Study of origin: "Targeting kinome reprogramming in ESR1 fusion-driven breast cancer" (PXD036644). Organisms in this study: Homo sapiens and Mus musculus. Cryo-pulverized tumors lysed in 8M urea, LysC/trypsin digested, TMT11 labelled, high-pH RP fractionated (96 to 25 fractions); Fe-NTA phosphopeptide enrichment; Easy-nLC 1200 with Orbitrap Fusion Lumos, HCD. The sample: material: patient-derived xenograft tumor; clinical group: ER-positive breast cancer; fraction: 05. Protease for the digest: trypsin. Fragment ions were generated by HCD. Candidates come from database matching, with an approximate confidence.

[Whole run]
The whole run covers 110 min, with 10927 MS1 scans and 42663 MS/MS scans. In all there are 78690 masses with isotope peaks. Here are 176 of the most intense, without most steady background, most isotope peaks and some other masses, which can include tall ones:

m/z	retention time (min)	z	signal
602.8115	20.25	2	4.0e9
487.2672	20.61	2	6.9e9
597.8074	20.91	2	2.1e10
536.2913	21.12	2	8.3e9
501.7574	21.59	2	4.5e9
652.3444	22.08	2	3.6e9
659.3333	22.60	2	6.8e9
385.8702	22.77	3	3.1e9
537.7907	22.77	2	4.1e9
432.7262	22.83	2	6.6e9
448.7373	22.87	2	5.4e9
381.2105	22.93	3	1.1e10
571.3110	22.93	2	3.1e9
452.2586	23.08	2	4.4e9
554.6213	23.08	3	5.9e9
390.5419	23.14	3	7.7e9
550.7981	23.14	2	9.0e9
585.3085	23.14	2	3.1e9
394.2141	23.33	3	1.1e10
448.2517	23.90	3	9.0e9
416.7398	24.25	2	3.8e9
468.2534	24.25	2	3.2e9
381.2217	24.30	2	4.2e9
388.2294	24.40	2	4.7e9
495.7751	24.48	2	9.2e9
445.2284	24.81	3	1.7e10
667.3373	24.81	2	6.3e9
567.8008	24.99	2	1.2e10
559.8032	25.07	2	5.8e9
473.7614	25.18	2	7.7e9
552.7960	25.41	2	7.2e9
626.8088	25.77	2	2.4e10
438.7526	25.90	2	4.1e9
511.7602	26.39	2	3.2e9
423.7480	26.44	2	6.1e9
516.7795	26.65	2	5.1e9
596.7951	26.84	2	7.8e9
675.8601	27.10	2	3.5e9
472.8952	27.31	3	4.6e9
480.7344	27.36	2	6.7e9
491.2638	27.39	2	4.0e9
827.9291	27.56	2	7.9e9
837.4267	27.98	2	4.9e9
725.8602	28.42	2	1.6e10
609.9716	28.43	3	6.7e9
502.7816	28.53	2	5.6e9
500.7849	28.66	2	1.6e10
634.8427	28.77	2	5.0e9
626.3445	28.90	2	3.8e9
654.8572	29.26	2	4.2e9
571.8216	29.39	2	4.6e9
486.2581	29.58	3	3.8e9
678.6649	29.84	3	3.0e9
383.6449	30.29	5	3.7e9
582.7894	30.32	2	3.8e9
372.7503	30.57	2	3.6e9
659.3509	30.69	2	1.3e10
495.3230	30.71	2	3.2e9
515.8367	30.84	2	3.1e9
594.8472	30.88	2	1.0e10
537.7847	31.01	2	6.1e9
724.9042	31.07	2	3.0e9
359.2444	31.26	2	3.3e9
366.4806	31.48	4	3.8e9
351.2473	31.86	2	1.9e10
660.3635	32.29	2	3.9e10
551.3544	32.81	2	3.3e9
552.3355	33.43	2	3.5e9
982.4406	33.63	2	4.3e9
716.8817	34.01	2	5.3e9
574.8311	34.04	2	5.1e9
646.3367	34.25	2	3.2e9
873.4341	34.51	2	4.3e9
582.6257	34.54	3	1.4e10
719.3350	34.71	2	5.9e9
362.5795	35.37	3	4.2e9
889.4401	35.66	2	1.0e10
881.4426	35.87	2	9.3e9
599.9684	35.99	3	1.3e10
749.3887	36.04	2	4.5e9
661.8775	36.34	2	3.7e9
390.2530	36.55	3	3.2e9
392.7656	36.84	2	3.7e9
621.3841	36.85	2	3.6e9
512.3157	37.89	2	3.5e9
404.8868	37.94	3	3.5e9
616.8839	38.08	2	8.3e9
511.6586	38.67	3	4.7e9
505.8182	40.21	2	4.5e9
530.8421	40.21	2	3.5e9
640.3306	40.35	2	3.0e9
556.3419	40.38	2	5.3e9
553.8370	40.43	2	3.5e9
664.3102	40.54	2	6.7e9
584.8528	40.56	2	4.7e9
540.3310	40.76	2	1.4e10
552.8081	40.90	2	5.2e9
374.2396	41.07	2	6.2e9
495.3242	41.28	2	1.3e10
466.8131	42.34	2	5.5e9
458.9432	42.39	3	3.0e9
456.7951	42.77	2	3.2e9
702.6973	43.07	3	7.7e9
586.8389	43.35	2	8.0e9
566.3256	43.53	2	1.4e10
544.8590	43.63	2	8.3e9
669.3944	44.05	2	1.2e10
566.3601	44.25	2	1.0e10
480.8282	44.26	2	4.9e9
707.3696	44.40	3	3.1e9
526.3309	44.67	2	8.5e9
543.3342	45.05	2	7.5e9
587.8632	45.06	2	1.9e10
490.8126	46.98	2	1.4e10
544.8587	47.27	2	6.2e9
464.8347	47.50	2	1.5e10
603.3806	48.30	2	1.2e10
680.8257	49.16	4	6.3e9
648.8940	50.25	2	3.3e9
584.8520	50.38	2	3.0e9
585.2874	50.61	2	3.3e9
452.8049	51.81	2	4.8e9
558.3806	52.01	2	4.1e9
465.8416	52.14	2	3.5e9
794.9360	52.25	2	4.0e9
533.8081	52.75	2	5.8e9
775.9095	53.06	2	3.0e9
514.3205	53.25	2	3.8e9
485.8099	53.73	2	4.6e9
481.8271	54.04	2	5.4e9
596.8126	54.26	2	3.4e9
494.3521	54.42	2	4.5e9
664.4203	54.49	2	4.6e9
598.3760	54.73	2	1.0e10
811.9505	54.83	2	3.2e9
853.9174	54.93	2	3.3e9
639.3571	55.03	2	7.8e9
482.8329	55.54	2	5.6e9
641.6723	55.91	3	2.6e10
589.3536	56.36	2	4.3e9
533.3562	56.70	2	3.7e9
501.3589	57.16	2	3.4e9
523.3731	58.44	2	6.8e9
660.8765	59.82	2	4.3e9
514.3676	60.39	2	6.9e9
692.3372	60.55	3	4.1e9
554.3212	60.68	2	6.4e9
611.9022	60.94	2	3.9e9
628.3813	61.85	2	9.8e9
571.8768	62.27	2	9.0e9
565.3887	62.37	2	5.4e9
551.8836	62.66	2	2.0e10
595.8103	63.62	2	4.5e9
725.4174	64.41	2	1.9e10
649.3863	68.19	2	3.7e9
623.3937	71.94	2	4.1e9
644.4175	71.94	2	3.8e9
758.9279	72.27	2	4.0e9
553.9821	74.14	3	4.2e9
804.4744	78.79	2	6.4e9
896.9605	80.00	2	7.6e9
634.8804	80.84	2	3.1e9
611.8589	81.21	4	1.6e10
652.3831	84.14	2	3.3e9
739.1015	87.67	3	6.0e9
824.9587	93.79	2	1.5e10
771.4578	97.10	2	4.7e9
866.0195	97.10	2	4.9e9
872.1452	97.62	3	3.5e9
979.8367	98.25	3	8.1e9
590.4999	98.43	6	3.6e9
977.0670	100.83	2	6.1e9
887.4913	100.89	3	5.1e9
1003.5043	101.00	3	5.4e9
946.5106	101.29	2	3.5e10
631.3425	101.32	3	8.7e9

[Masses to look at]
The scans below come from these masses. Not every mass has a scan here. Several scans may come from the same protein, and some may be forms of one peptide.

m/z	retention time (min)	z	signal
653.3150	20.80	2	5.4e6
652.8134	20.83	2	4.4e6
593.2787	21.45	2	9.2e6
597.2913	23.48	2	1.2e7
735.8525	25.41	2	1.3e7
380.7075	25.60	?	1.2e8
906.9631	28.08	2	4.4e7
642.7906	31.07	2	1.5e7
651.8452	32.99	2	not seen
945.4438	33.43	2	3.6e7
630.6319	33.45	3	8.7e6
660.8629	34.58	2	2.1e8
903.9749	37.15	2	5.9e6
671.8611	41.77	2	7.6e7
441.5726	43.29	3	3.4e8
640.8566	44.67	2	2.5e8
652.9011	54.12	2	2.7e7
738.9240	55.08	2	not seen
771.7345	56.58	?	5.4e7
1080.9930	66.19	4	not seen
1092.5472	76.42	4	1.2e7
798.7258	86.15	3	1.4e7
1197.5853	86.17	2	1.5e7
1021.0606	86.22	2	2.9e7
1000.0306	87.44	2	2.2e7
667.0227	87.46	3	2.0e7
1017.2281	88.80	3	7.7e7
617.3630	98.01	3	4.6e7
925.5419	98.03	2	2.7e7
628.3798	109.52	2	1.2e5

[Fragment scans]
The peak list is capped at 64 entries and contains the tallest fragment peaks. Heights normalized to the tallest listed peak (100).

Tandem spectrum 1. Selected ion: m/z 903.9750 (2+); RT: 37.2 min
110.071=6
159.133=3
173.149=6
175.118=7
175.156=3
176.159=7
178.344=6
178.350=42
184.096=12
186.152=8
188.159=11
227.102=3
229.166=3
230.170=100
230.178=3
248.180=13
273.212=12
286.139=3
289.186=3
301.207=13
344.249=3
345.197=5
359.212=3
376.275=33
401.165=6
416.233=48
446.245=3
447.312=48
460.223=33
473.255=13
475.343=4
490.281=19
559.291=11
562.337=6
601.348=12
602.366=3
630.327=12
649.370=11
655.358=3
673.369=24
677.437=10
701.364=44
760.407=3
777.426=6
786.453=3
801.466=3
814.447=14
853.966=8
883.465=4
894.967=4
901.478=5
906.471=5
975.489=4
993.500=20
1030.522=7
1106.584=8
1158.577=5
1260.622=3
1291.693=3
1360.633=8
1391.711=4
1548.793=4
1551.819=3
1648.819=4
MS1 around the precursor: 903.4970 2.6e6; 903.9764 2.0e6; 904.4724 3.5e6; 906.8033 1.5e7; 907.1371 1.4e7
Peaks accounted for: 376.275: y1; 447.312: y2; 562.337: y3; 649.370: y4; 777.426: y5; 906.471: y6; 993.500: y7; 1106.584: y8; 1391.711: y10; 301.207: b1; 416.233: b2; 473.255: b3; 701.364: b4; 814.447: b5; 901.478: b6; 1030.522: b7; 1158.577: b8; 1360.633: b10; 760.407: y5-NH3; 975.489: y7-H2O; 883.465: b6-H2O; 273.212: a1; 673.369: a4; 786.453: a5; 894.967: precursor-H2O^2; 286.139: GK[Succinyl] internal; 401.165: DGK[Succinyl] internal; 230.170: whole tag
Candidates:
  [TMT6plex]-ADGK[Succinyl]ISEQSDAK[TMT6plex]	probable

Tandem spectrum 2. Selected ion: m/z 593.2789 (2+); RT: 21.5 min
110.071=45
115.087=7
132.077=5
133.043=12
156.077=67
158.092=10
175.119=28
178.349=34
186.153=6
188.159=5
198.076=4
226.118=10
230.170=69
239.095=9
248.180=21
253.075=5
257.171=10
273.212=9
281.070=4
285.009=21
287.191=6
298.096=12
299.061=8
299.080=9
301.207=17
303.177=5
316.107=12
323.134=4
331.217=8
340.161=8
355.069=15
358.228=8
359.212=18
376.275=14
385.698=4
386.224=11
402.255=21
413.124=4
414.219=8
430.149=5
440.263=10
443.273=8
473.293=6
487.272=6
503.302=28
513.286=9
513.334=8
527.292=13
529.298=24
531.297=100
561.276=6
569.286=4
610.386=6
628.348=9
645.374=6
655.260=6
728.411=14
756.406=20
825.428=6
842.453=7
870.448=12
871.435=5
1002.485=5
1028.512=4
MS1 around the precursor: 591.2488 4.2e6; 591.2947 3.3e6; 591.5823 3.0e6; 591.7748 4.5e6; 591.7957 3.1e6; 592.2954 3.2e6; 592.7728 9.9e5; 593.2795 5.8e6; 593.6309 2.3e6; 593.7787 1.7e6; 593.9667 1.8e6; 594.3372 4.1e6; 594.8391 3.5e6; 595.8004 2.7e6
Peaks accounted for: 156.077: y1; 316.107: y2; 430.149: y3; 655.260: y5; 301.207: b1; 402.255: b2; 531.297: b3; 628.348: b4; 756.406: b5; 870.448: b6; 298.096: y2-H2O; 413.124: y3-NH3; 513.286: b3-H2O; 273.212: a1; 503.302: a3; 728.411: a5; 842.453: a6; 226.118: PQ internal; 340.161: PQN internal; 110.071: imm. H; 133.043: imm. C(cam); 230.170: whole tag
Candidates:
  [TMT6plex]-ATEPQNC[Carbamidomethyl]H	secure

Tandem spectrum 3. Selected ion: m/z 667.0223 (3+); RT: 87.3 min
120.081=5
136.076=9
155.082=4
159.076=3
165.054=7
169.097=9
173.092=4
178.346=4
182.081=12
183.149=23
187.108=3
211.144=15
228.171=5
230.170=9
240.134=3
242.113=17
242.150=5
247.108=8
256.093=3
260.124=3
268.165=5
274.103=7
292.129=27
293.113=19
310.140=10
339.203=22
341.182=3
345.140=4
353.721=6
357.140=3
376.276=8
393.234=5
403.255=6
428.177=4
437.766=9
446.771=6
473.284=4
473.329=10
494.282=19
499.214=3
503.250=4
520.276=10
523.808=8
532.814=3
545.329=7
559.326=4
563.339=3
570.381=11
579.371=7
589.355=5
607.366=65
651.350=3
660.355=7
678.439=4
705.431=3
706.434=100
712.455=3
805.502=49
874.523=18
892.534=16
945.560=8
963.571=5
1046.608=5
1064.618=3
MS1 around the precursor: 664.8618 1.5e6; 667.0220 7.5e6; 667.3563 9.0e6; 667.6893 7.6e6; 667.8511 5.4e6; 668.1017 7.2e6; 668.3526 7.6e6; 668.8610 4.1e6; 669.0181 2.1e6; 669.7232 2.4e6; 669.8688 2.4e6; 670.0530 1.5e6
Peaks accounted for: 182.081: y1; 310.140: y2; 520.276: y4; 393.234: b1; 494.282: b2; 607.366: b3; 706.434: b4; 805.502: b5; 892.534: b6; 963.571: b7; 1064.618: b8; 292.129: y2-H2O; 293.113: y2-NH3; 503.250: y4-NH3; 589.355: b3-H2O; 874.523: b6-H2O; 945.560: b7-H2O; 1046.608: b8-H2O; 579.371: a3; 678.439: a4; 155.082: AT-H2O internal; 159.076: SA internal; 169.097: AP internal; 173.092: AT internal; 183.149: PL-CO internal; 187.108: VS internal; 211.144: PL internal; 240.134: AAP internal; 242.113: SAT-H2O internal; 242.150: LQ internal; 256.093: ASD-H2O internal; 260.124: SAT internal; 274.103: ASD internal; 339.203: PLQ internal; 345.140: ASDA internal; 136.076: imm. Y; 230.170: whole tag
Candidates:
  [TMT6plex]-YTIVVSATASDAAPLQY	secure

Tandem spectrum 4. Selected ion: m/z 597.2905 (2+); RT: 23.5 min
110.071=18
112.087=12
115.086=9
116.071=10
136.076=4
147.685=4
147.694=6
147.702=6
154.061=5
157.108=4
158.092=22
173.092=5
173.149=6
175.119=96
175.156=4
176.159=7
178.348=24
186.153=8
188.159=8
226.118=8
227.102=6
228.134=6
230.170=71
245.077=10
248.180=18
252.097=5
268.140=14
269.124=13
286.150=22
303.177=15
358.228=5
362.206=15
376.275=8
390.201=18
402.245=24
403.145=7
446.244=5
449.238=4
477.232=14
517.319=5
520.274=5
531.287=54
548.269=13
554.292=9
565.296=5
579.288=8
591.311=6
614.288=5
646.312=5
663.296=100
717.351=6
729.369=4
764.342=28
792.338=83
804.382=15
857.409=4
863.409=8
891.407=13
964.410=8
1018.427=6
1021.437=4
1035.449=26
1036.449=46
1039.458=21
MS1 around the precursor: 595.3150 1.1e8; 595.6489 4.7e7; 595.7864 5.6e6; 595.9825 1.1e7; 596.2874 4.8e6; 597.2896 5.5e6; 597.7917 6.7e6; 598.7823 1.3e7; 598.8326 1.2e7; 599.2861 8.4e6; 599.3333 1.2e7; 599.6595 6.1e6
Peaks accounted for: 175.119: y1; 303.177: y2; 402.245: y3; 531.287: y4; 646.312: y5; 717.351: y6; 804.382: y7; 390.201: b1; 477.232: b2; 548.269: b3; 663.296: b4; 792.338: b5; 891.407: b6; 157.108: y1-H2O; 158.092: y1-NH3; 286.150: y2-NH3; 362.206: a1; 449.238: a2; 520.274: a3; 764.342: a5; 863.409: a6; 228.134: VQ internal; 245.077: DE internal; 403.145: SADE internal; 112.087: imm. R-NH3; 230.170: whole tag
Candidates:
  [TMT6plex]-C[Carbamidomethyl]SADEVQR	secure

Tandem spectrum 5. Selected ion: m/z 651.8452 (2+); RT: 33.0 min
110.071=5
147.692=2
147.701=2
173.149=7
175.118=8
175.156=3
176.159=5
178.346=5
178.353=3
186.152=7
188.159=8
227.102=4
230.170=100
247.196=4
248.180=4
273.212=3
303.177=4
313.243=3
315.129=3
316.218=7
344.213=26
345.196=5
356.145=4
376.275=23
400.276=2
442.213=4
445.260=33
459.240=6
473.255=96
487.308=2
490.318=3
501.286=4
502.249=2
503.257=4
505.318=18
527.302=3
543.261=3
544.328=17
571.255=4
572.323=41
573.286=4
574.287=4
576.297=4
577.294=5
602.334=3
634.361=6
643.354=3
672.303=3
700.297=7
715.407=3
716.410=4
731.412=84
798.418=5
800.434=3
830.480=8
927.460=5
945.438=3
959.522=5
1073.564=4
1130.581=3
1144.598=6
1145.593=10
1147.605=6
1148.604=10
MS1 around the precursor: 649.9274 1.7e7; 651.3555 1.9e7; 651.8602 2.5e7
Peaks accounted for: -
Candidates: no peptide assigned
Some peaks fit a peptide that may have been co-isolated: [TMT6plex]-NEVPEEK[TMT6plex] (2+), giving 376.275: y1; 473.255: b2; 505.318: y2; 572.323: b3; 634.361: y3; 731.412: y4; 798.418: b5; 830.480: y5; 927.460: b6; 959.522: y6

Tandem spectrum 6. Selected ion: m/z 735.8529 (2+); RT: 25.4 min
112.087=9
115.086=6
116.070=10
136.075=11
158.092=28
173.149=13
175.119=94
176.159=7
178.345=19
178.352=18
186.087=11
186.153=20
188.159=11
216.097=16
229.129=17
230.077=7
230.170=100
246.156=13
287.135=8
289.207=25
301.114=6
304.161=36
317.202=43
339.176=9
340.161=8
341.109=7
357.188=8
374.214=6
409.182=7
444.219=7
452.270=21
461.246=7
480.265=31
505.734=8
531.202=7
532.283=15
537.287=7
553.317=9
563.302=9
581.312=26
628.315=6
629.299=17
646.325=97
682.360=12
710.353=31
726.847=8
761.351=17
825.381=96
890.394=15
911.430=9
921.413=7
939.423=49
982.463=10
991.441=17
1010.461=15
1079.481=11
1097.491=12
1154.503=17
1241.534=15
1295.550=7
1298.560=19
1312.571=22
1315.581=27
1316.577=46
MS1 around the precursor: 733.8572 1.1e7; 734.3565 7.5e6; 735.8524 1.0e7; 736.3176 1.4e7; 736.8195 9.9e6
Peaks accounted for: 175.119: y1; 246.156: y2; 374.214: y3; 461.246: y4; 532.283: y5; 646.325: y6; 761.351: y7; 890.394: y8; 991.441: y9; 1154.503: y10; 317.202: b1; 480.265: b2; 581.312: b3; 710.353: b4; 825.381: b5; 939.423: b6; 1010.461: b7; 1097.491: b8; 158.092: y1-NH3; 229.129: y2-NH3; 357.188: y3-NH3; 444.219: y4-NH3; 628.315: y6-H2O; 629.299: y6-NH3; 563.302: b3-H2O; 921.413: b6-H2O; 1079.481: b8-H2O; 289.207: a1; 452.270: a2; 553.317: a3; 682.360: a4; 911.430: a6; 982.463: a7; 726.847: precursor-H2O^2; 186.087: NA internal; 216.097: SQ internal; 230.077: DN internal; 287.135: ASQ internal; 301.114: DNA internal; 112.087: imm. R-NH3; 136.075: imm. Y; 230.170: whole tag
Candidates:
  [TMT6plex]-SYTEDNASQAR	secure

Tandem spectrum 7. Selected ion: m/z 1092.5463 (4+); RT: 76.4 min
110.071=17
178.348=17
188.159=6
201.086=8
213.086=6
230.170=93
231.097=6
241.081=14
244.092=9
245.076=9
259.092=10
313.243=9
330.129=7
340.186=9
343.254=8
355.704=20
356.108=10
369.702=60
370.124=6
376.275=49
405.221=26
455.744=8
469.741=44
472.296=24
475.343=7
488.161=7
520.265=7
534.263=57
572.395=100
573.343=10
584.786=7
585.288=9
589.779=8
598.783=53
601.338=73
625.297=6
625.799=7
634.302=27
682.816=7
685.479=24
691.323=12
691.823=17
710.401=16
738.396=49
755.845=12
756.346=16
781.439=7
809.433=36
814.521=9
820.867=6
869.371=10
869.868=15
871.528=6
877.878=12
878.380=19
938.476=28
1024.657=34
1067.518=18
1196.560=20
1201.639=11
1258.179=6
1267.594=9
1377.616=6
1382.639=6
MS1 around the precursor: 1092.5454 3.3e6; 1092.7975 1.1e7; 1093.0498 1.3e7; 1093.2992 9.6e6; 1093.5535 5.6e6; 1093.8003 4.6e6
Peaks accounted for: 376.275: y1; 475.343: y2; 572.395: y3; 685.479: y4; 814.521: y5; 1024.657: y7; 343.254: b1; 472.296: b2; 601.338: b3; 738.396: b4; 369.702: b4^2; 809.433: b5; 405.221: b5^2; 938.476: b6; 469.741: b6^2; 1067.518: b7; 534.263: b7^2; 1196.560: b8; 598.783: b8^2; 1267.594: b9; 634.302: b9^2; 691.323: b10^2; 755.845: b11^2; 877.878: b13^2; 589.779: b8-H2O^2; 625.297: b9-H2O^2; 682.816: b10-NH3^2; 869.371: b13-NH3^2; 573.343: a3; 710.401: a4; 781.439: a5; 201.086: AE internal; 213.086: ET-H2O internal; 231.097: ET internal; 241.081: EE-H2O internal; 244.092: NE internal; 245.076: ED internal; 259.092: EE internal; 330.129: AEE internal; 340.186: PIE internal; 488.161: NEED internal; 110.071: imm. H; 230.170: whole tag; 625.799: b9-H2O^2 M+1; 691.823: b10^2 M+1; 756.346: b11^2 M+1; 869.868: b13-NH3^2 M+1; 878.380: b13^2 M+1
Candidates:
  [TMT6plex]-LEEHAEEEANEEDVLGDETEEEETK[TMT6plex]PIELPVK[TMT6plex]	secure

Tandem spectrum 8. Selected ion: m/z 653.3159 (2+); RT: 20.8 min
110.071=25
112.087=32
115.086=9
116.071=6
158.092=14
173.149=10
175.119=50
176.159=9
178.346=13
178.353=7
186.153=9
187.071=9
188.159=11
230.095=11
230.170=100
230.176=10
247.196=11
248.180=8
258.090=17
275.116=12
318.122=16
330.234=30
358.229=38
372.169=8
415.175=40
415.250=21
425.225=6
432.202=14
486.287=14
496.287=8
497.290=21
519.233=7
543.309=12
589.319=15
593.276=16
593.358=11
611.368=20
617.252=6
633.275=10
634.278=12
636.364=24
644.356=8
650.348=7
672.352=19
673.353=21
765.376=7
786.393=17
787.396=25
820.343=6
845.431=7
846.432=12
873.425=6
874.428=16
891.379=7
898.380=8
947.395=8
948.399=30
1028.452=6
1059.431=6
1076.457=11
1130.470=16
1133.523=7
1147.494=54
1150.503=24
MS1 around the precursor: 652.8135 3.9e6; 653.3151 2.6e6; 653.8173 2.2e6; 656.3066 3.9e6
Peaks accounted for: 175.119: y1; 432.202: y3; 519.233: y4; 633.275: y5; 947.395: y9; 358.229: b1; 415.250: b2; 486.287: b3; 543.309: b4; 672.352: b5; 786.393: b6; 873.425: b7; 158.092: y1-NH3; 318.122: y2-NH3; 415.175: y3-NH3; 330.234: a1; 644.356: a5; 845.431: a7; 112.087: imm. R-NH3; 230.170: whole tag; 634.278: y5 M+1; 673.353: b5 M+1; 787.396: b6 M+1; 846.432: a7 M+1; 874.428: b7 M+1; 948.399: y9 M+1
Candidates:
  [TMT6plex]-QGAGENSPC[Carbamidomethyl]R as its M+1 isotope	secure

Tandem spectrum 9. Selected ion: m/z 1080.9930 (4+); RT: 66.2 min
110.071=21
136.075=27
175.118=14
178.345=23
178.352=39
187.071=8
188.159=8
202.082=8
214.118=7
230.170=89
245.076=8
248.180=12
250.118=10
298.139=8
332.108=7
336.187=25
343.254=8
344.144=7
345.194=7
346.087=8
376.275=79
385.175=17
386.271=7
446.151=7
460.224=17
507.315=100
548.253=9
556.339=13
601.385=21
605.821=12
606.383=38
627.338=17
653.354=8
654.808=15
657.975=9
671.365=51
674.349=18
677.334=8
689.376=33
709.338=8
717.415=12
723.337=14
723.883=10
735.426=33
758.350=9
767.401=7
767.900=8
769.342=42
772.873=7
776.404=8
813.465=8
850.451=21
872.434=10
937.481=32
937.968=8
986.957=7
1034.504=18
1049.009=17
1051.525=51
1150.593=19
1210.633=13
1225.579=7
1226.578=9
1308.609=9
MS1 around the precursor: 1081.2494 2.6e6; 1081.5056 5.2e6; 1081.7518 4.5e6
Peaks accounted for: 376.275: y1; 507.315: y2; 606.383: y3; 735.426: y4; 850.451: y5; 937.481: y6; 1051.525: y7; 1150.593: y8; 386.271: b1; 769.342: b4; 385.175: b4^2; 548.253: b8^2; 1308.609: b10; 654.808: b10^2; 723.337: b11^2; 772.873: b12^2; 717.415: y4-H2O; 1034.504: y7-NH3; 556.339: b3-H3PO4; 671.365: b4-H3PO4; 336.187: b4-H3PO4^2; 1210.633: b10-H3PO4; 605.821: b10-H3PO4^2; 674.349: b11-H3PO4^2; 723.883: b12-H3PO4^2; 767.401: b13-H3PO4^2; 187.071: GE internal; 202.082: NS internal; 214.118: VN internal; 245.076: ED internal; 332.108: SDE internal; 344.144: DDL internal; 346.087: DDD internal; 446.151: NSDE internal; 110.071: imm. H; 136.075: imm. Y; 230.170: whole tag; 767.900: b13-H3PO4^2 M+1
Candidates:
  [TMT6plex]-RTS[Phospho]DPSAAVNHVSSTTSLGENYEDDDLVNSDEVMK[TMT6plex]	uncertain
  [TMT6plex]-RT[Phospho]SDPSAAVNHVSSTTSLGENYEDDDLVNSDEVMK[TMT6plex]	outside chance

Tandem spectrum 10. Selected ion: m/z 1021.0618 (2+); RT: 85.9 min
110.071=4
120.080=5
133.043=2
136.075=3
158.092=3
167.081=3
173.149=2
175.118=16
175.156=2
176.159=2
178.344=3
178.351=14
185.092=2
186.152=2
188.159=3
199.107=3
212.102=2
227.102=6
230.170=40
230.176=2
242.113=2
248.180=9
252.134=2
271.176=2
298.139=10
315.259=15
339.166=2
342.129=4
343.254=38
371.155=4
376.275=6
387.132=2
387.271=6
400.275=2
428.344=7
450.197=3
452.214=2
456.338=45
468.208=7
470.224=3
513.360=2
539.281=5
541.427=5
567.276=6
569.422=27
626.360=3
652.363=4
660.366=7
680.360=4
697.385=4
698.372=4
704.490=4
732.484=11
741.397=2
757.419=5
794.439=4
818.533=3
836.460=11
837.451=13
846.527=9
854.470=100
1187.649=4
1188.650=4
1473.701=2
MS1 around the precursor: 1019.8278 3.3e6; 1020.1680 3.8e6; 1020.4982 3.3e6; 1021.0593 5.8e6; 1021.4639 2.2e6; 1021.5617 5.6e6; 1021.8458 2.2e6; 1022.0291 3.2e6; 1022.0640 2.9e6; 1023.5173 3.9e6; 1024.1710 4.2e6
Peaks accounted for: 175.118: y1; 387.271: y3; 660.366: y6; 757.419: y7; 854.470: y8; 343.254: b1; 456.338: b2; 569.422: b3; 732.484: b4; 846.527: b5; 1187.649: b8; 158.092: y1-NH3; 271.176: y2-NH3; 836.460: y8-H2O; 837.451: y8-NH3; 315.259: a1; 428.344: a2; 541.427: a3; 704.490: a4; 818.533: a5; 199.107: PE-CO internal; 212.102: NP internal; 227.102: PE internal; 242.113: PGS internal; 252.134: PPG internal; 339.166: PPGS internal; 342.129: PED internal; 371.155: PGSE internal; 468.208: PPGSE internal; 470.224: PGSEV internal; 567.276: PPGSEV internal; 136.075: imm. Y; 230.170: whole tag; 1188.650: b8 M+1
Candidates:
  [TMT6plex]-LLIYNPEDPPGSEVLR	secure

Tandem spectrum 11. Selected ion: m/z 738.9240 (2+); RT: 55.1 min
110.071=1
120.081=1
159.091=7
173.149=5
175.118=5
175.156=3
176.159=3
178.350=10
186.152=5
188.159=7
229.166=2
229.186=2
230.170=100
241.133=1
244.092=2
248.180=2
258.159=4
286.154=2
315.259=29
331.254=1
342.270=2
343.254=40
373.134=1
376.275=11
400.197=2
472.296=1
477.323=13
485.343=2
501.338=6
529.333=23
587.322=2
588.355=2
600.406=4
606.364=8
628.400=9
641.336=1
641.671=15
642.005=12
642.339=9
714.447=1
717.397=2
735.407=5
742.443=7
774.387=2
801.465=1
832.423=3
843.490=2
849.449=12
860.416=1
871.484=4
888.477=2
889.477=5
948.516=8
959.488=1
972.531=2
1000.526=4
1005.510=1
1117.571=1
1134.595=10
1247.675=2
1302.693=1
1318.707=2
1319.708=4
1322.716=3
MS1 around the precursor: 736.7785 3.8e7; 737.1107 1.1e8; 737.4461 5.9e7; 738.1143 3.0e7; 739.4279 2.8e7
Peaks accounted for: 376.275: y1; 477.323: y2; 606.364: y3; 735.407: y4; 849.449: y5; 948.516: y6; 1134.595: y7; 343.254: b1; 529.333: b2; 628.400: b3; 742.443: b4; 871.484: b5; 1000.526: b6; 588.355: y3-H2O; 717.397: y4-H2O; 832.423: y5-NH3; 1117.571: y7-NH3; 315.259: a1; 501.338: a2; 600.406: a3; 714.447: a4; 843.490: a5; 972.531: a6; 244.092: NE internal; 258.159: WV-CO internal; 286.154: WV internal; 373.134: NEE internal; 400.197: WVN internal; 159.091: imm. W; 230.170: whole tag
Candidates:
  [TMT6plex]-IWVNEETK[TMT6plex]	secure

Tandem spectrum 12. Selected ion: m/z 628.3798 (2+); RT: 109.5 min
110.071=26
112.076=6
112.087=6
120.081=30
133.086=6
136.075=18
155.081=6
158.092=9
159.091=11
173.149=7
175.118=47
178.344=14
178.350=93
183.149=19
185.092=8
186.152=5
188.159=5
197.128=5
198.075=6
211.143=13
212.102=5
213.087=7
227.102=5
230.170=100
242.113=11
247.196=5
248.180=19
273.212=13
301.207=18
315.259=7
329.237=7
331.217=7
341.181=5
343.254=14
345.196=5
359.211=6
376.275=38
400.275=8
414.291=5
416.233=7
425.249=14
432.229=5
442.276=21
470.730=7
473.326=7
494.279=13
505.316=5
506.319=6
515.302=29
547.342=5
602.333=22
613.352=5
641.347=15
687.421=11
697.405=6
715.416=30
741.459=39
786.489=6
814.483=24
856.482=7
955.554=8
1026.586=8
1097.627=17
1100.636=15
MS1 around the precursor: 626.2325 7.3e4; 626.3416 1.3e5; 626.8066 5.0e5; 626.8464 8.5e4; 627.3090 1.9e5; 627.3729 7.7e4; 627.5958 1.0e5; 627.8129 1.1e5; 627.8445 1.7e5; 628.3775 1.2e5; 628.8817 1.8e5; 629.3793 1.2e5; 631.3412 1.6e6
Peaks accounted for: 175.118: y1; 442.276: y4; 741.459: y7; 856.482: y8; 955.554: y9; 301.207: b1; 400.275: b2; 515.302: b3; 602.333: b4; 715.416: b5; 814.483: b6; 158.092: y1-NH3; 425.249: y4-NH3; 697.405: b5-H2O; 273.212: a1; 687.421: a5; 786.489: a6; 112.087: imm. R-NH3; 230.170: whole tag
Candidates:
  [TMT6plex]-AVDSLVPIGR	secure

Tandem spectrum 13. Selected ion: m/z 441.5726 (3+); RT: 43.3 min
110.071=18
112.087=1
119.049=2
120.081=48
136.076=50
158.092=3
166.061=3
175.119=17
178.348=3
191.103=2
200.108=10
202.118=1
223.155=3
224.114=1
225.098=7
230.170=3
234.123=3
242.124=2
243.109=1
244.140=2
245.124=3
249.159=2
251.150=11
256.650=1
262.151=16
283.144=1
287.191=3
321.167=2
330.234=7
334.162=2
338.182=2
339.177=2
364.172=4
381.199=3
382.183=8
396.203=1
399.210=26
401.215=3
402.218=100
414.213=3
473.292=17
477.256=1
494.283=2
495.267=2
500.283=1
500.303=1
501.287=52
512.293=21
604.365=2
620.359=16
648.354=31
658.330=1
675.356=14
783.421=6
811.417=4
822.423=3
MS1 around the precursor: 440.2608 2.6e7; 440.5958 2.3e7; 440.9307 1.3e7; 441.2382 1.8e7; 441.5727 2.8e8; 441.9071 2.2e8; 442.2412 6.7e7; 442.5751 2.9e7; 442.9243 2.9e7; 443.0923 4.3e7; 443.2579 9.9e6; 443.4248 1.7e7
Peaks accounted for: 175.119: y1; 262.151: y2; 399.210: y3; 200.108: y3^2; 512.293: y4; 256.650: y4^2; 675.356: y5; 338.182: y5^2; 822.423: y6; 287.191: b1; 402.218: b2; 501.287: b3; 648.354: b4; 811.417: b5; 158.092: y1-NH3; 244.140: y2-H2O; 245.124: y2-NH3; 381.199: y3-H2O; 382.183: y3-NH3; 191.103: y3-H2O^2; 494.283: y4-H2O; 495.267: y4-NH3; 658.330: y5-NH3; 473.292: a3; 620.359: a4; 783.421: a5; 223.155: LH-CO internal; 225.098: HS internal; 251.150: LH internal; 414.213: YLH internal; 110.071: imm. H; 112.087: imm. R-NH3; 120.081: imm. F; 136.076: imm. Y; 230.170: whole tag
Candidates:
  [TMT6plex]-GDVFYLHSR	secure

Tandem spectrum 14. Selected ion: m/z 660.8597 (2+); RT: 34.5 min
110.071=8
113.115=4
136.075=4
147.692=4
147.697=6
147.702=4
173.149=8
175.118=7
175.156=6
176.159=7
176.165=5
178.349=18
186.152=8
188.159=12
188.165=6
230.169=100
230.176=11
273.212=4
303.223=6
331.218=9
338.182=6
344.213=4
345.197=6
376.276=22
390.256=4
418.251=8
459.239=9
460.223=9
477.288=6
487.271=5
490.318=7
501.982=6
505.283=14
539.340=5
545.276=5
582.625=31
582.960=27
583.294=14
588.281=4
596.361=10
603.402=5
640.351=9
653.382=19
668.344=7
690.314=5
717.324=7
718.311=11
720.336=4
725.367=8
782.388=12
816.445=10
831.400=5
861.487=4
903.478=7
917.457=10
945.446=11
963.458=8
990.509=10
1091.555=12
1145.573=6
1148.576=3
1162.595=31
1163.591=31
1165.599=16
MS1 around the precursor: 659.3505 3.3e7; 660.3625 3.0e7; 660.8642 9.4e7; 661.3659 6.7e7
Peaks accounted for: 376.276: y1; 539.340: y2; 596.361: y3; 653.382: y4; 816.445: y5; 903.478: y6; 990.509: y7; 331.218: b1; 418.251: b2; 505.283: b3; 668.344: b4; 725.367: b5; 782.388: b6; 945.446: b7; 487.271: b3-H2O; 303.223: a1; 390.256: a2; 477.288: a3; 640.351: a4; 917.457: a7; 136.075: imm. Y; 230.169: whole tag
Candidates:
  [TMT6plex]-TSSYGGYK[TMT6plex]	secure

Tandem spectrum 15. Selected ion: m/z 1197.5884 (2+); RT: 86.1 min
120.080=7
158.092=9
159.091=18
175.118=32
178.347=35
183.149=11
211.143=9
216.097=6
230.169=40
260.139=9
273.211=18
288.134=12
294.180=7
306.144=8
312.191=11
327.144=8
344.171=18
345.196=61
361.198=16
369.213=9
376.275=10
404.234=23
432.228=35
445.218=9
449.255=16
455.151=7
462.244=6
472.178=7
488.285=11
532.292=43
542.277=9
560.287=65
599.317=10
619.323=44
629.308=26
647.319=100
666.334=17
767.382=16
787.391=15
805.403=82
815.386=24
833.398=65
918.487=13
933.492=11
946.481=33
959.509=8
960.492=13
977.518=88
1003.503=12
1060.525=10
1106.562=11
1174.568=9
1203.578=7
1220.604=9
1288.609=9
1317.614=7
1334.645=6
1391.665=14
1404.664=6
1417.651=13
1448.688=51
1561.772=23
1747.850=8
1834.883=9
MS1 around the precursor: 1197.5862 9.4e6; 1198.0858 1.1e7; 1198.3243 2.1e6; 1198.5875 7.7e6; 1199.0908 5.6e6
Peaks accounted for: 175.118: y1; 361.198: y2; 462.244: y3; 666.334: y5; 767.382: y6; 977.518: y8; 1106.562: y9; 1220.604: y10; 1334.645: y11; 1391.665: y12; 1448.688: y13; 1561.772: y14; 1747.850: y15; 1834.883: y16; 345.196: b1; 432.228: b2; 560.287: b3; 647.319: b4; 833.398: b5; 946.481: b6; 1003.503: b7; 1060.525: b8; 1174.568: b9; 1288.609: b10; 1417.651: b11; 158.092: y1-NH3; 344.171: y2-NH3; 445.218: y3-NH3; 959.509: y8-H2O; 960.492: y8-NH3; 1203.578: y10-NH3; 1317.614: y11-NH3; 542.277: b3-H2O; 629.308: b4-H2O; 815.386: b5-H2O; 404.234: a2; 532.292: a3; 619.323: a4; 805.403: a5; 918.487: a6; 183.149: PL-CO internal; 211.143: PL internal; 216.097: SQ internal; 260.139: TW-CO internal; 288.134: TW internal; 294.180: PLT-H2O internal; 306.144: TGF internal; 312.191: PLT internal; 369.213: PLTG internal; 120.080: imm. F; 159.091: imm. W; 230.169: whole tag
Candidates:
  [TMT6plex]-DSQSWIGGNNEPLTGFTWR	secure

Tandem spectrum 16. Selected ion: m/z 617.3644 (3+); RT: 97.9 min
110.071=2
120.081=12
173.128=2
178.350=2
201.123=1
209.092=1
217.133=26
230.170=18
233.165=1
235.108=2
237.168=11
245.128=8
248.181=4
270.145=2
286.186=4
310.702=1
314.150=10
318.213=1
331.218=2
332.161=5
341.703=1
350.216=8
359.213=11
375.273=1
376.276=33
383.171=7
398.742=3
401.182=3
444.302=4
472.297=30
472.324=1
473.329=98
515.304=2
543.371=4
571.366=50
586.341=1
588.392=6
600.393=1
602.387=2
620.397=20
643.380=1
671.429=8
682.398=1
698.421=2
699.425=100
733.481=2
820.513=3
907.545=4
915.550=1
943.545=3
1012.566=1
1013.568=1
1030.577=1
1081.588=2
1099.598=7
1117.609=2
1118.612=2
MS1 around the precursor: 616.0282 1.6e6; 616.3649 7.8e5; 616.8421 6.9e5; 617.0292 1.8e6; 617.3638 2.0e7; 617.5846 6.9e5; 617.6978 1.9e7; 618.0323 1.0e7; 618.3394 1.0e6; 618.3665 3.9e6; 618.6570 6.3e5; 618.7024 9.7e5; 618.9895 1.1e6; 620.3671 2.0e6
Peaks accounted for: 376.276: y1; 473.329: y2; 237.168: y2^2; 620.397: y3; 310.702: y3^2; 733.481: y4; 820.513: y5; 907.545: y6; 359.213: b1; 472.297: b2; 571.366: b3; 699.425: b4; 943.545: b6; 1030.577: b7; 1117.609: b8; 602.387: y3-H2O; 682.398: b4-NH3; 1012.566: b7-H2O; 1099.598: b8-H2O; 331.218: a1; 444.302: a2; 543.371: a3; 671.429: a4; 915.550: a6; 173.128: SL-CO internal; 201.123: SL internal; 217.133: PF-CO internal; 235.108: FS internal; 245.128: PF internal; 314.150: PFS-H2O internal; 332.161: PFS internal; 120.081: imm. F; 230.170: whole tag; 1013.568: b7-H2O M+1; 1118.612: b8 M+1
Candidates:
  [TMT6plex]-ELVQPFSSLFPK[TMT6plex]	secure

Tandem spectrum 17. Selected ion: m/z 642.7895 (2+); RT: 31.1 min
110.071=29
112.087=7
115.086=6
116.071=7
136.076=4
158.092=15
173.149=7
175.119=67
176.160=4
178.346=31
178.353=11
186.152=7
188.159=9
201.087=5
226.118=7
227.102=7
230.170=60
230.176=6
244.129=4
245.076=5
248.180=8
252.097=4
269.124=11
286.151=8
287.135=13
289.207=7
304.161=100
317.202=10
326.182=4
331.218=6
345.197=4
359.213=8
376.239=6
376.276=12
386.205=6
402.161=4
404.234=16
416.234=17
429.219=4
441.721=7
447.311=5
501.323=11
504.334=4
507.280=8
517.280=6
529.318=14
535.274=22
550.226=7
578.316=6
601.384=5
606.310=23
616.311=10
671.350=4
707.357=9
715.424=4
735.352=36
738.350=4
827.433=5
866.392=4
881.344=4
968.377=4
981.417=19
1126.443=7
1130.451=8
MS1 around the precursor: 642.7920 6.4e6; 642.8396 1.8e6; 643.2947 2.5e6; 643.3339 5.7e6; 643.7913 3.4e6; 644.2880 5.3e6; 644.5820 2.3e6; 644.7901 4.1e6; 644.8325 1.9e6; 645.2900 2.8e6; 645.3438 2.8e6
Peaks accounted for: 175.119: y1; 304.161: y2; 550.226: y4; 881.344: y7; 968.377: y8; 317.202: b1; 404.234: b2; 535.274: b3; 606.310: b4; 735.352: b5; 866.392: b6; 981.417: b7; 158.092: y1-NH3; 286.151: y2-H2O; 287.135: y2-NH3; 402.161: y3-NH3; 289.207: a1; 376.239: a2; 507.280: a3; 578.316: a4; 707.357: a5; 201.087: AE internal; 245.076: DE internal; 112.087: imm. R-NH3; 230.170: whole tag
Candidates:
  [TMT6plex]-SSMAEMDER	secure

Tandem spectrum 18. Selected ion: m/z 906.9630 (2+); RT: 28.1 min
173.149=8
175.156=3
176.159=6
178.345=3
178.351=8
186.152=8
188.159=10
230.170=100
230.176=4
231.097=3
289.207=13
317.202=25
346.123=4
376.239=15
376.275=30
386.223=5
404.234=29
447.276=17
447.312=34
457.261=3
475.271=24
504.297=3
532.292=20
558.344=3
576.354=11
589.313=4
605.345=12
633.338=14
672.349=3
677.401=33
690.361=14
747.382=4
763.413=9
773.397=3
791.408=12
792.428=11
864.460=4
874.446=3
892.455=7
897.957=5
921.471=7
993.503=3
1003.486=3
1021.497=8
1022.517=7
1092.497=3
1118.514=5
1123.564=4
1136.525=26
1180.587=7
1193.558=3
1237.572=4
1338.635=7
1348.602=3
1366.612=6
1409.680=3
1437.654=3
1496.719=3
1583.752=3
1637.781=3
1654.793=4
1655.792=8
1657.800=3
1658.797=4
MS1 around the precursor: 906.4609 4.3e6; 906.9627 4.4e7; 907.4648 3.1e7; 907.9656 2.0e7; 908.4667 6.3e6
Peaks accounted for: 376.275: y1; 447.312: y2; 576.354: y3; 677.401: y4; 792.428: y5; 921.471: y6; 1022.517: y7; 1123.564: y8; 1180.587: y9; 1496.719: y13; 317.202: b1; 404.234: b2; 475.271: b3; 532.292: b4; 633.338: b5; 690.361: b6; 791.408: b7; 892.455: b8; 1021.497: b9; 1136.525: b10; 1237.572: b11; 1366.612: b12; 1437.654: b13; 558.344: y3-H2O; 386.223: b2-H2O; 457.261: b3-H2O; 672.349: b6-H2O; 773.397: b7-H2O; 874.446: b8-H2O; 1003.486: b9-H2O; 1118.514: b10-H2O; 1348.602: b12-H2O; 289.207: a1; 376.239: a2; 447.276: a3; 504.297: a4; 605.345: a5; 763.413: a7; 864.460: a8; 993.503: a9; 897.957: precursor-H2O^2; 231.097: TE internal; 346.123: TED internal; 230.170: whole tag
Candidates:
  [TMT6plex]-SSAGTGTTEDTEAK[TMT6plex]	secure

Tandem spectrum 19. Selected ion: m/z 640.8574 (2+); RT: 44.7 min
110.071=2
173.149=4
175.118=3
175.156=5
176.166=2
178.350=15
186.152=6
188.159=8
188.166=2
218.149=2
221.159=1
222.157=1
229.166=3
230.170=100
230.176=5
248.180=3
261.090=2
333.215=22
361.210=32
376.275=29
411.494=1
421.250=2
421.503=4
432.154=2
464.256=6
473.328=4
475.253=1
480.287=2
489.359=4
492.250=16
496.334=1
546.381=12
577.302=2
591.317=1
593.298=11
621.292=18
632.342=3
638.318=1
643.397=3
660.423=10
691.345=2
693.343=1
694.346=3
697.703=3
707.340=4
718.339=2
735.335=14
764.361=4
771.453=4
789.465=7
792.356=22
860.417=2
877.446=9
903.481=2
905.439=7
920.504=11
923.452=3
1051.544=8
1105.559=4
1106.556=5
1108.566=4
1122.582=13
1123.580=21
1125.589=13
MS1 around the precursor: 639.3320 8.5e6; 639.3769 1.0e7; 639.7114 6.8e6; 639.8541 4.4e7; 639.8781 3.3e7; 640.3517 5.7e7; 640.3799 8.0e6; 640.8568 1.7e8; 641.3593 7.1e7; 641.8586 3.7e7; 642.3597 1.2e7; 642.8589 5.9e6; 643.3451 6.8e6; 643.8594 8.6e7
Peaks accounted for: 376.275: y1; 489.359: y2; 546.381: y3; 660.423: y4; 789.465: y5; 920.504: y6; 361.210: b1; 492.250: b2; 621.292: b3; 735.335: b4; 792.356: b5; 905.439: b6; 643.397: y4-NH3; 771.453: y5-H2O; 903.481: y6-NH3; 333.215: a1; 464.256: a2; 593.298: a3; 707.340: a4; 764.361: a5; 877.446: a6; 632.342: precursor-NH3^2; 261.090: ME internal; 432.154: MENG internal; 230.170: whole tag
Candidates:
  [TMT6plex]-MMENGIK[TMT6plex]	probable

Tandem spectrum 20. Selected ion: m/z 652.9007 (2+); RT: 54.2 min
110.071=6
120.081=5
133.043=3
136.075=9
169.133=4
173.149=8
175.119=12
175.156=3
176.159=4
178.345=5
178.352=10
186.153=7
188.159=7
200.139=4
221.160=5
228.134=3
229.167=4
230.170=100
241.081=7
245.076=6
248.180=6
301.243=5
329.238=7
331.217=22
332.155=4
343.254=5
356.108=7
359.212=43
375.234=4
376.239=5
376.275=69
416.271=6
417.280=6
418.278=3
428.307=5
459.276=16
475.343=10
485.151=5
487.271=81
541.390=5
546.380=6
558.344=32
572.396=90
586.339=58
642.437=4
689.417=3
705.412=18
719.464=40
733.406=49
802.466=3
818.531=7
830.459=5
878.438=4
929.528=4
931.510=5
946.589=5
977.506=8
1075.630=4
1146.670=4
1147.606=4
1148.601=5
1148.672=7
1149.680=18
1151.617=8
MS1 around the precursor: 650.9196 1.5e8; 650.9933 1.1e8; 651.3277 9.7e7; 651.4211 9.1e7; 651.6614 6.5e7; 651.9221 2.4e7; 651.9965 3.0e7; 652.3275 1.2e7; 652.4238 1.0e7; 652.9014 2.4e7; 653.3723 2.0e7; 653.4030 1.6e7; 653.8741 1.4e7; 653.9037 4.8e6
Peaks accounted for: 376.275: y1; 475.343: y2; 572.396: y3; 719.464: y4; 818.531: y5; 946.589: y6; 359.212: b1; 487.271: b2; 586.339: b3; 733.406: b4; 830.459: b5; 929.528: b6; 331.217: a1; 459.276: a2; 558.344: a3; 705.412: a4; 802.466: a5; 200.139: QV-CO internal; 228.134: QV internal; 120.081: imm. F; 230.170: whole tag
Candidates:
  [TMT6plex]-EQVFPVK[TMT6plex]	secure

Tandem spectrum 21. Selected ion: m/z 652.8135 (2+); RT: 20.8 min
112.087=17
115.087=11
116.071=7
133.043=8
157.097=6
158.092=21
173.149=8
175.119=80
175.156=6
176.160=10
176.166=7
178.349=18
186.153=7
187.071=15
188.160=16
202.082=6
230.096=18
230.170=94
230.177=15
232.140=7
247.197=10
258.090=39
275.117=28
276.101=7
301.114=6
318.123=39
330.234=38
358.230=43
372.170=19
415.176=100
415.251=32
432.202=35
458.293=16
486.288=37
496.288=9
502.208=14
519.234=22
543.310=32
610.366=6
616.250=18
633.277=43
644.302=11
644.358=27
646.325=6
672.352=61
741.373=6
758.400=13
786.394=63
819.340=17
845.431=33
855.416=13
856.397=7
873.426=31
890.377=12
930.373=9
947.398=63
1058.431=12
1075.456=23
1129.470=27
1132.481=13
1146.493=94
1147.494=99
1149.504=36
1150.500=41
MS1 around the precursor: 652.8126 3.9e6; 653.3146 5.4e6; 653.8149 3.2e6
Peaks accounted for: 175.119: y1; 432.202: y3; 519.234: y4; 633.277: y5; 819.340: y7; 890.377: y8; 947.398: y9; 358.230: b1; 415.251: b2; 486.288: b3; 543.310: b4; 672.352: b5; 786.394: b6; 873.426: b7; 158.092: y1-NH3; 318.123: y2-NH3; 415.176: y3-NH3; 502.208: y4-NH3; 616.250: y5-NH3; 930.373: y9-NH3; 855.416: b7-H2O; 856.397: b7-NH3; 330.234: a1; 458.293: a3; 644.358: a5; 758.400: a6; 845.431: a7; 644.302: precursor-NH3^2; 187.071: GE internal; 202.082: NS internal; 230.096: PC[Carbamidomethyl]-CO internal; 258.090: PC[Carbamidomethyl] internal; 301.114: GEN internal; 112.087: imm. R-NH3; 133.043: imm. C(cam); 230.170: whole tag
Candidates:
  [TMT6plex]-QGAGENSPC[Carbamidomethyl]R	secure

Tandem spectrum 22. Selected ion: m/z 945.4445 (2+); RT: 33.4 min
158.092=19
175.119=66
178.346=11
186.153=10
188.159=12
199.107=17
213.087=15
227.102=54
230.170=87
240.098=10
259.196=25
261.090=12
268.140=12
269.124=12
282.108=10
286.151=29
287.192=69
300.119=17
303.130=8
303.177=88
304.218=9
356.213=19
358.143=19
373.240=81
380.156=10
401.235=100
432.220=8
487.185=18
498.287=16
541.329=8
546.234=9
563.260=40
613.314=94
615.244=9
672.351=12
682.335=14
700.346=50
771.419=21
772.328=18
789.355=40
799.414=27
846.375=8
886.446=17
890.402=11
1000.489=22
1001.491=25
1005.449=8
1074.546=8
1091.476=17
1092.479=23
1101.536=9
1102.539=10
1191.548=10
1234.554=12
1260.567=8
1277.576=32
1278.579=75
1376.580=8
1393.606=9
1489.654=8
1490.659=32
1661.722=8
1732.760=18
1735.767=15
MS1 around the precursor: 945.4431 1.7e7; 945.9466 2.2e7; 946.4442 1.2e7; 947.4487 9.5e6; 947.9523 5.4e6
Peaks accounted for: 175.119: y1; 303.177: y2; 432.220: y3; 563.260: y4; 789.355: y6; 890.402: y7; 1091.476: y9; 1277.576: y11; 1489.654: y13; 287.192: b1; 401.235: b2; 498.287: b3; 613.314: b4; 700.346: b5; 799.414: b6; 886.446: b7; 1000.489: b8; 1101.536: b9; 158.092: y1-NH3; 286.151: y2-NH3; 772.328: y6-NH3; 682.335: b5-H2O; 259.196: a1; 373.240: a2; 672.351: a5; 771.419: a6; 199.107: TP internal; 213.087: PD internal; 227.102: PE internal; 261.090: EM internal; 282.108: PDS-H2O internal; 300.119: PDS internal; 303.130: SNT internal; 358.143: PEM internal; 487.185: PEME internal; 615.244: PEMEQ internal; 230.170: whole tag; 1001.491: b8 M+1; 1092.479: y9 M+1; 1102.539: b9 M+1
Candidates:
  [TMT6plex]-GNPDSVSNTPEMEQR	secure

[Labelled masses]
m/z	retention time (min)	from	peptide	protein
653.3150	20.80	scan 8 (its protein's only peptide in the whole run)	[TMT6plex]-QGAGENSPC[Carbamidomethyl]R as its M+1 isotope	Fat1 (rests on one peptide)
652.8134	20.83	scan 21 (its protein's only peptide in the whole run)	[TMT6plex]-QGAGENSPC[Carbamidomethyl]R	Fat1 (rests on one peptide)
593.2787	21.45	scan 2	[TMT6plex]-ATEPQNC[Carbamidomethyl]H	Pon3
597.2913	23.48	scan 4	[TMT6plex]-C[Carbamidomethyl]SADEVQR	HNRNPH1
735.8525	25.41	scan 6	[TMT6plex]-SYTEDNASQAR	EIF3M
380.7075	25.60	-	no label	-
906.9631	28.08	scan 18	[TMT6plex]-SSAGTGTTEDTEAK[TMT6plex]	SARNP
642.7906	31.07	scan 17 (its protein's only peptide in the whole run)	[TMT6plex]-SSMAEMDER	LRSAM1 (rests on one peptide)
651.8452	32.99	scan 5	no label	-
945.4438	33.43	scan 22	[TMT6plex]-GNPDSVSNTPEMEQR	NVL
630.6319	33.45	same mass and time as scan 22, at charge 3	[TMT6plex]-GNPDSVSNTPEMEQR	NVL
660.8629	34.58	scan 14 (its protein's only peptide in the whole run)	[TMT6plex]-TSSYGGYK[TMT6plex]	Lasp1 (rests on one peptide)
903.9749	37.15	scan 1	[TMT6plex]-ADGK[Succinyl]ISEQSDAK[TMT6plex]	ATP5F1A
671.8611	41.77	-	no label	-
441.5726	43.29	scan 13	[TMT6plex]-GDVFYLHSR	ATP5F1A
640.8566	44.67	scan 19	[TMT6plex]-MMENGIK[TMT6plex]	-
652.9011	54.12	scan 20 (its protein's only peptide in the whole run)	[TMT6plex]-EQVFPVK[TMT6plex]	ANTXR2 (rests on one peptide)
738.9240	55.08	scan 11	[TMT6plex]-IWVNEETK[TMT6plex]	DPP9
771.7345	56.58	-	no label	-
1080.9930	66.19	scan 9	[TMT6plex]-RTS[Phospho]DPSAAVNHVSSTTSLGENYEDDDLVNSDEVMK[TMT6plex] (site uncertain)	ATL2
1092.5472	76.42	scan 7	[TMT6plex]-LEEHAEEEANEEDVLGDETEEEETK[TMT6plex]PIELPVK[TMT6plex]	SARNP
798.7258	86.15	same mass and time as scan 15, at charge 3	[TMT6plex]-DSQSWIGGNNEPLTGFTWR	ATL2
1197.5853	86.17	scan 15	[TMT6plex]-DSQSWIGGNNEPLTGFTWR	ATL2
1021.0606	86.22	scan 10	[TMT6plex]-LLIYNPEDPPGSEVLR	Pon3
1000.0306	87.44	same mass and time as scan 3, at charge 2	[TMT6plex]-YTIVVSATASDAAPLQY	ATP5F1A
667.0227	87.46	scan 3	[TMT6plex]-YTIVVSATASDAAPLQY	ATP5F1A
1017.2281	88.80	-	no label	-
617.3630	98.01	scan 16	[TMT6plex]-ELVQPFSSLFPK[TMT6plex]	DPP9
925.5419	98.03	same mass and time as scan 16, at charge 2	[TMT6plex]-ELVQPFSSLFPK[TMT6plex]	DPP9
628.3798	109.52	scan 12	[TMT6plex]-AVDSLVPIGR	ATP5F1A

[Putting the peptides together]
- Scans 1, 3, 12 and 13: 4 peptides of ATP synthase F(1) complex subunit alpha, mitochondrial (ATP5F1A, P25705). These scans cover residues 195-204, 271-287, 339-347 and 528-539 of its 553 residues.
- Scans 2 and 10: 2 peptides of Serum paraoxonase/lactonase 3 (Pon3, Q62087, Mus musculus). These scans cover residues 36-43 and 290-305 of its 354 residues.
- Scans 7 and 18: 2 peptides of SAP domain-containing ribonucleoprotein (SARNP, P82979). These scans cover residues 42-73 and 186-199 of its 210 residues.
- Scans 9 and 15: 2 peptides of Atlastin-2 (ATL2, Q8NHH9). These scans cover residues 22-56 and 122-140 of its 583 residues.
- Scans 11 and 16: 2 peptides of Dipeptidyl peptidase 9 (DPP9, Q86TI2). These scans cover residues 337-348 and 504-511 of its 863 residues.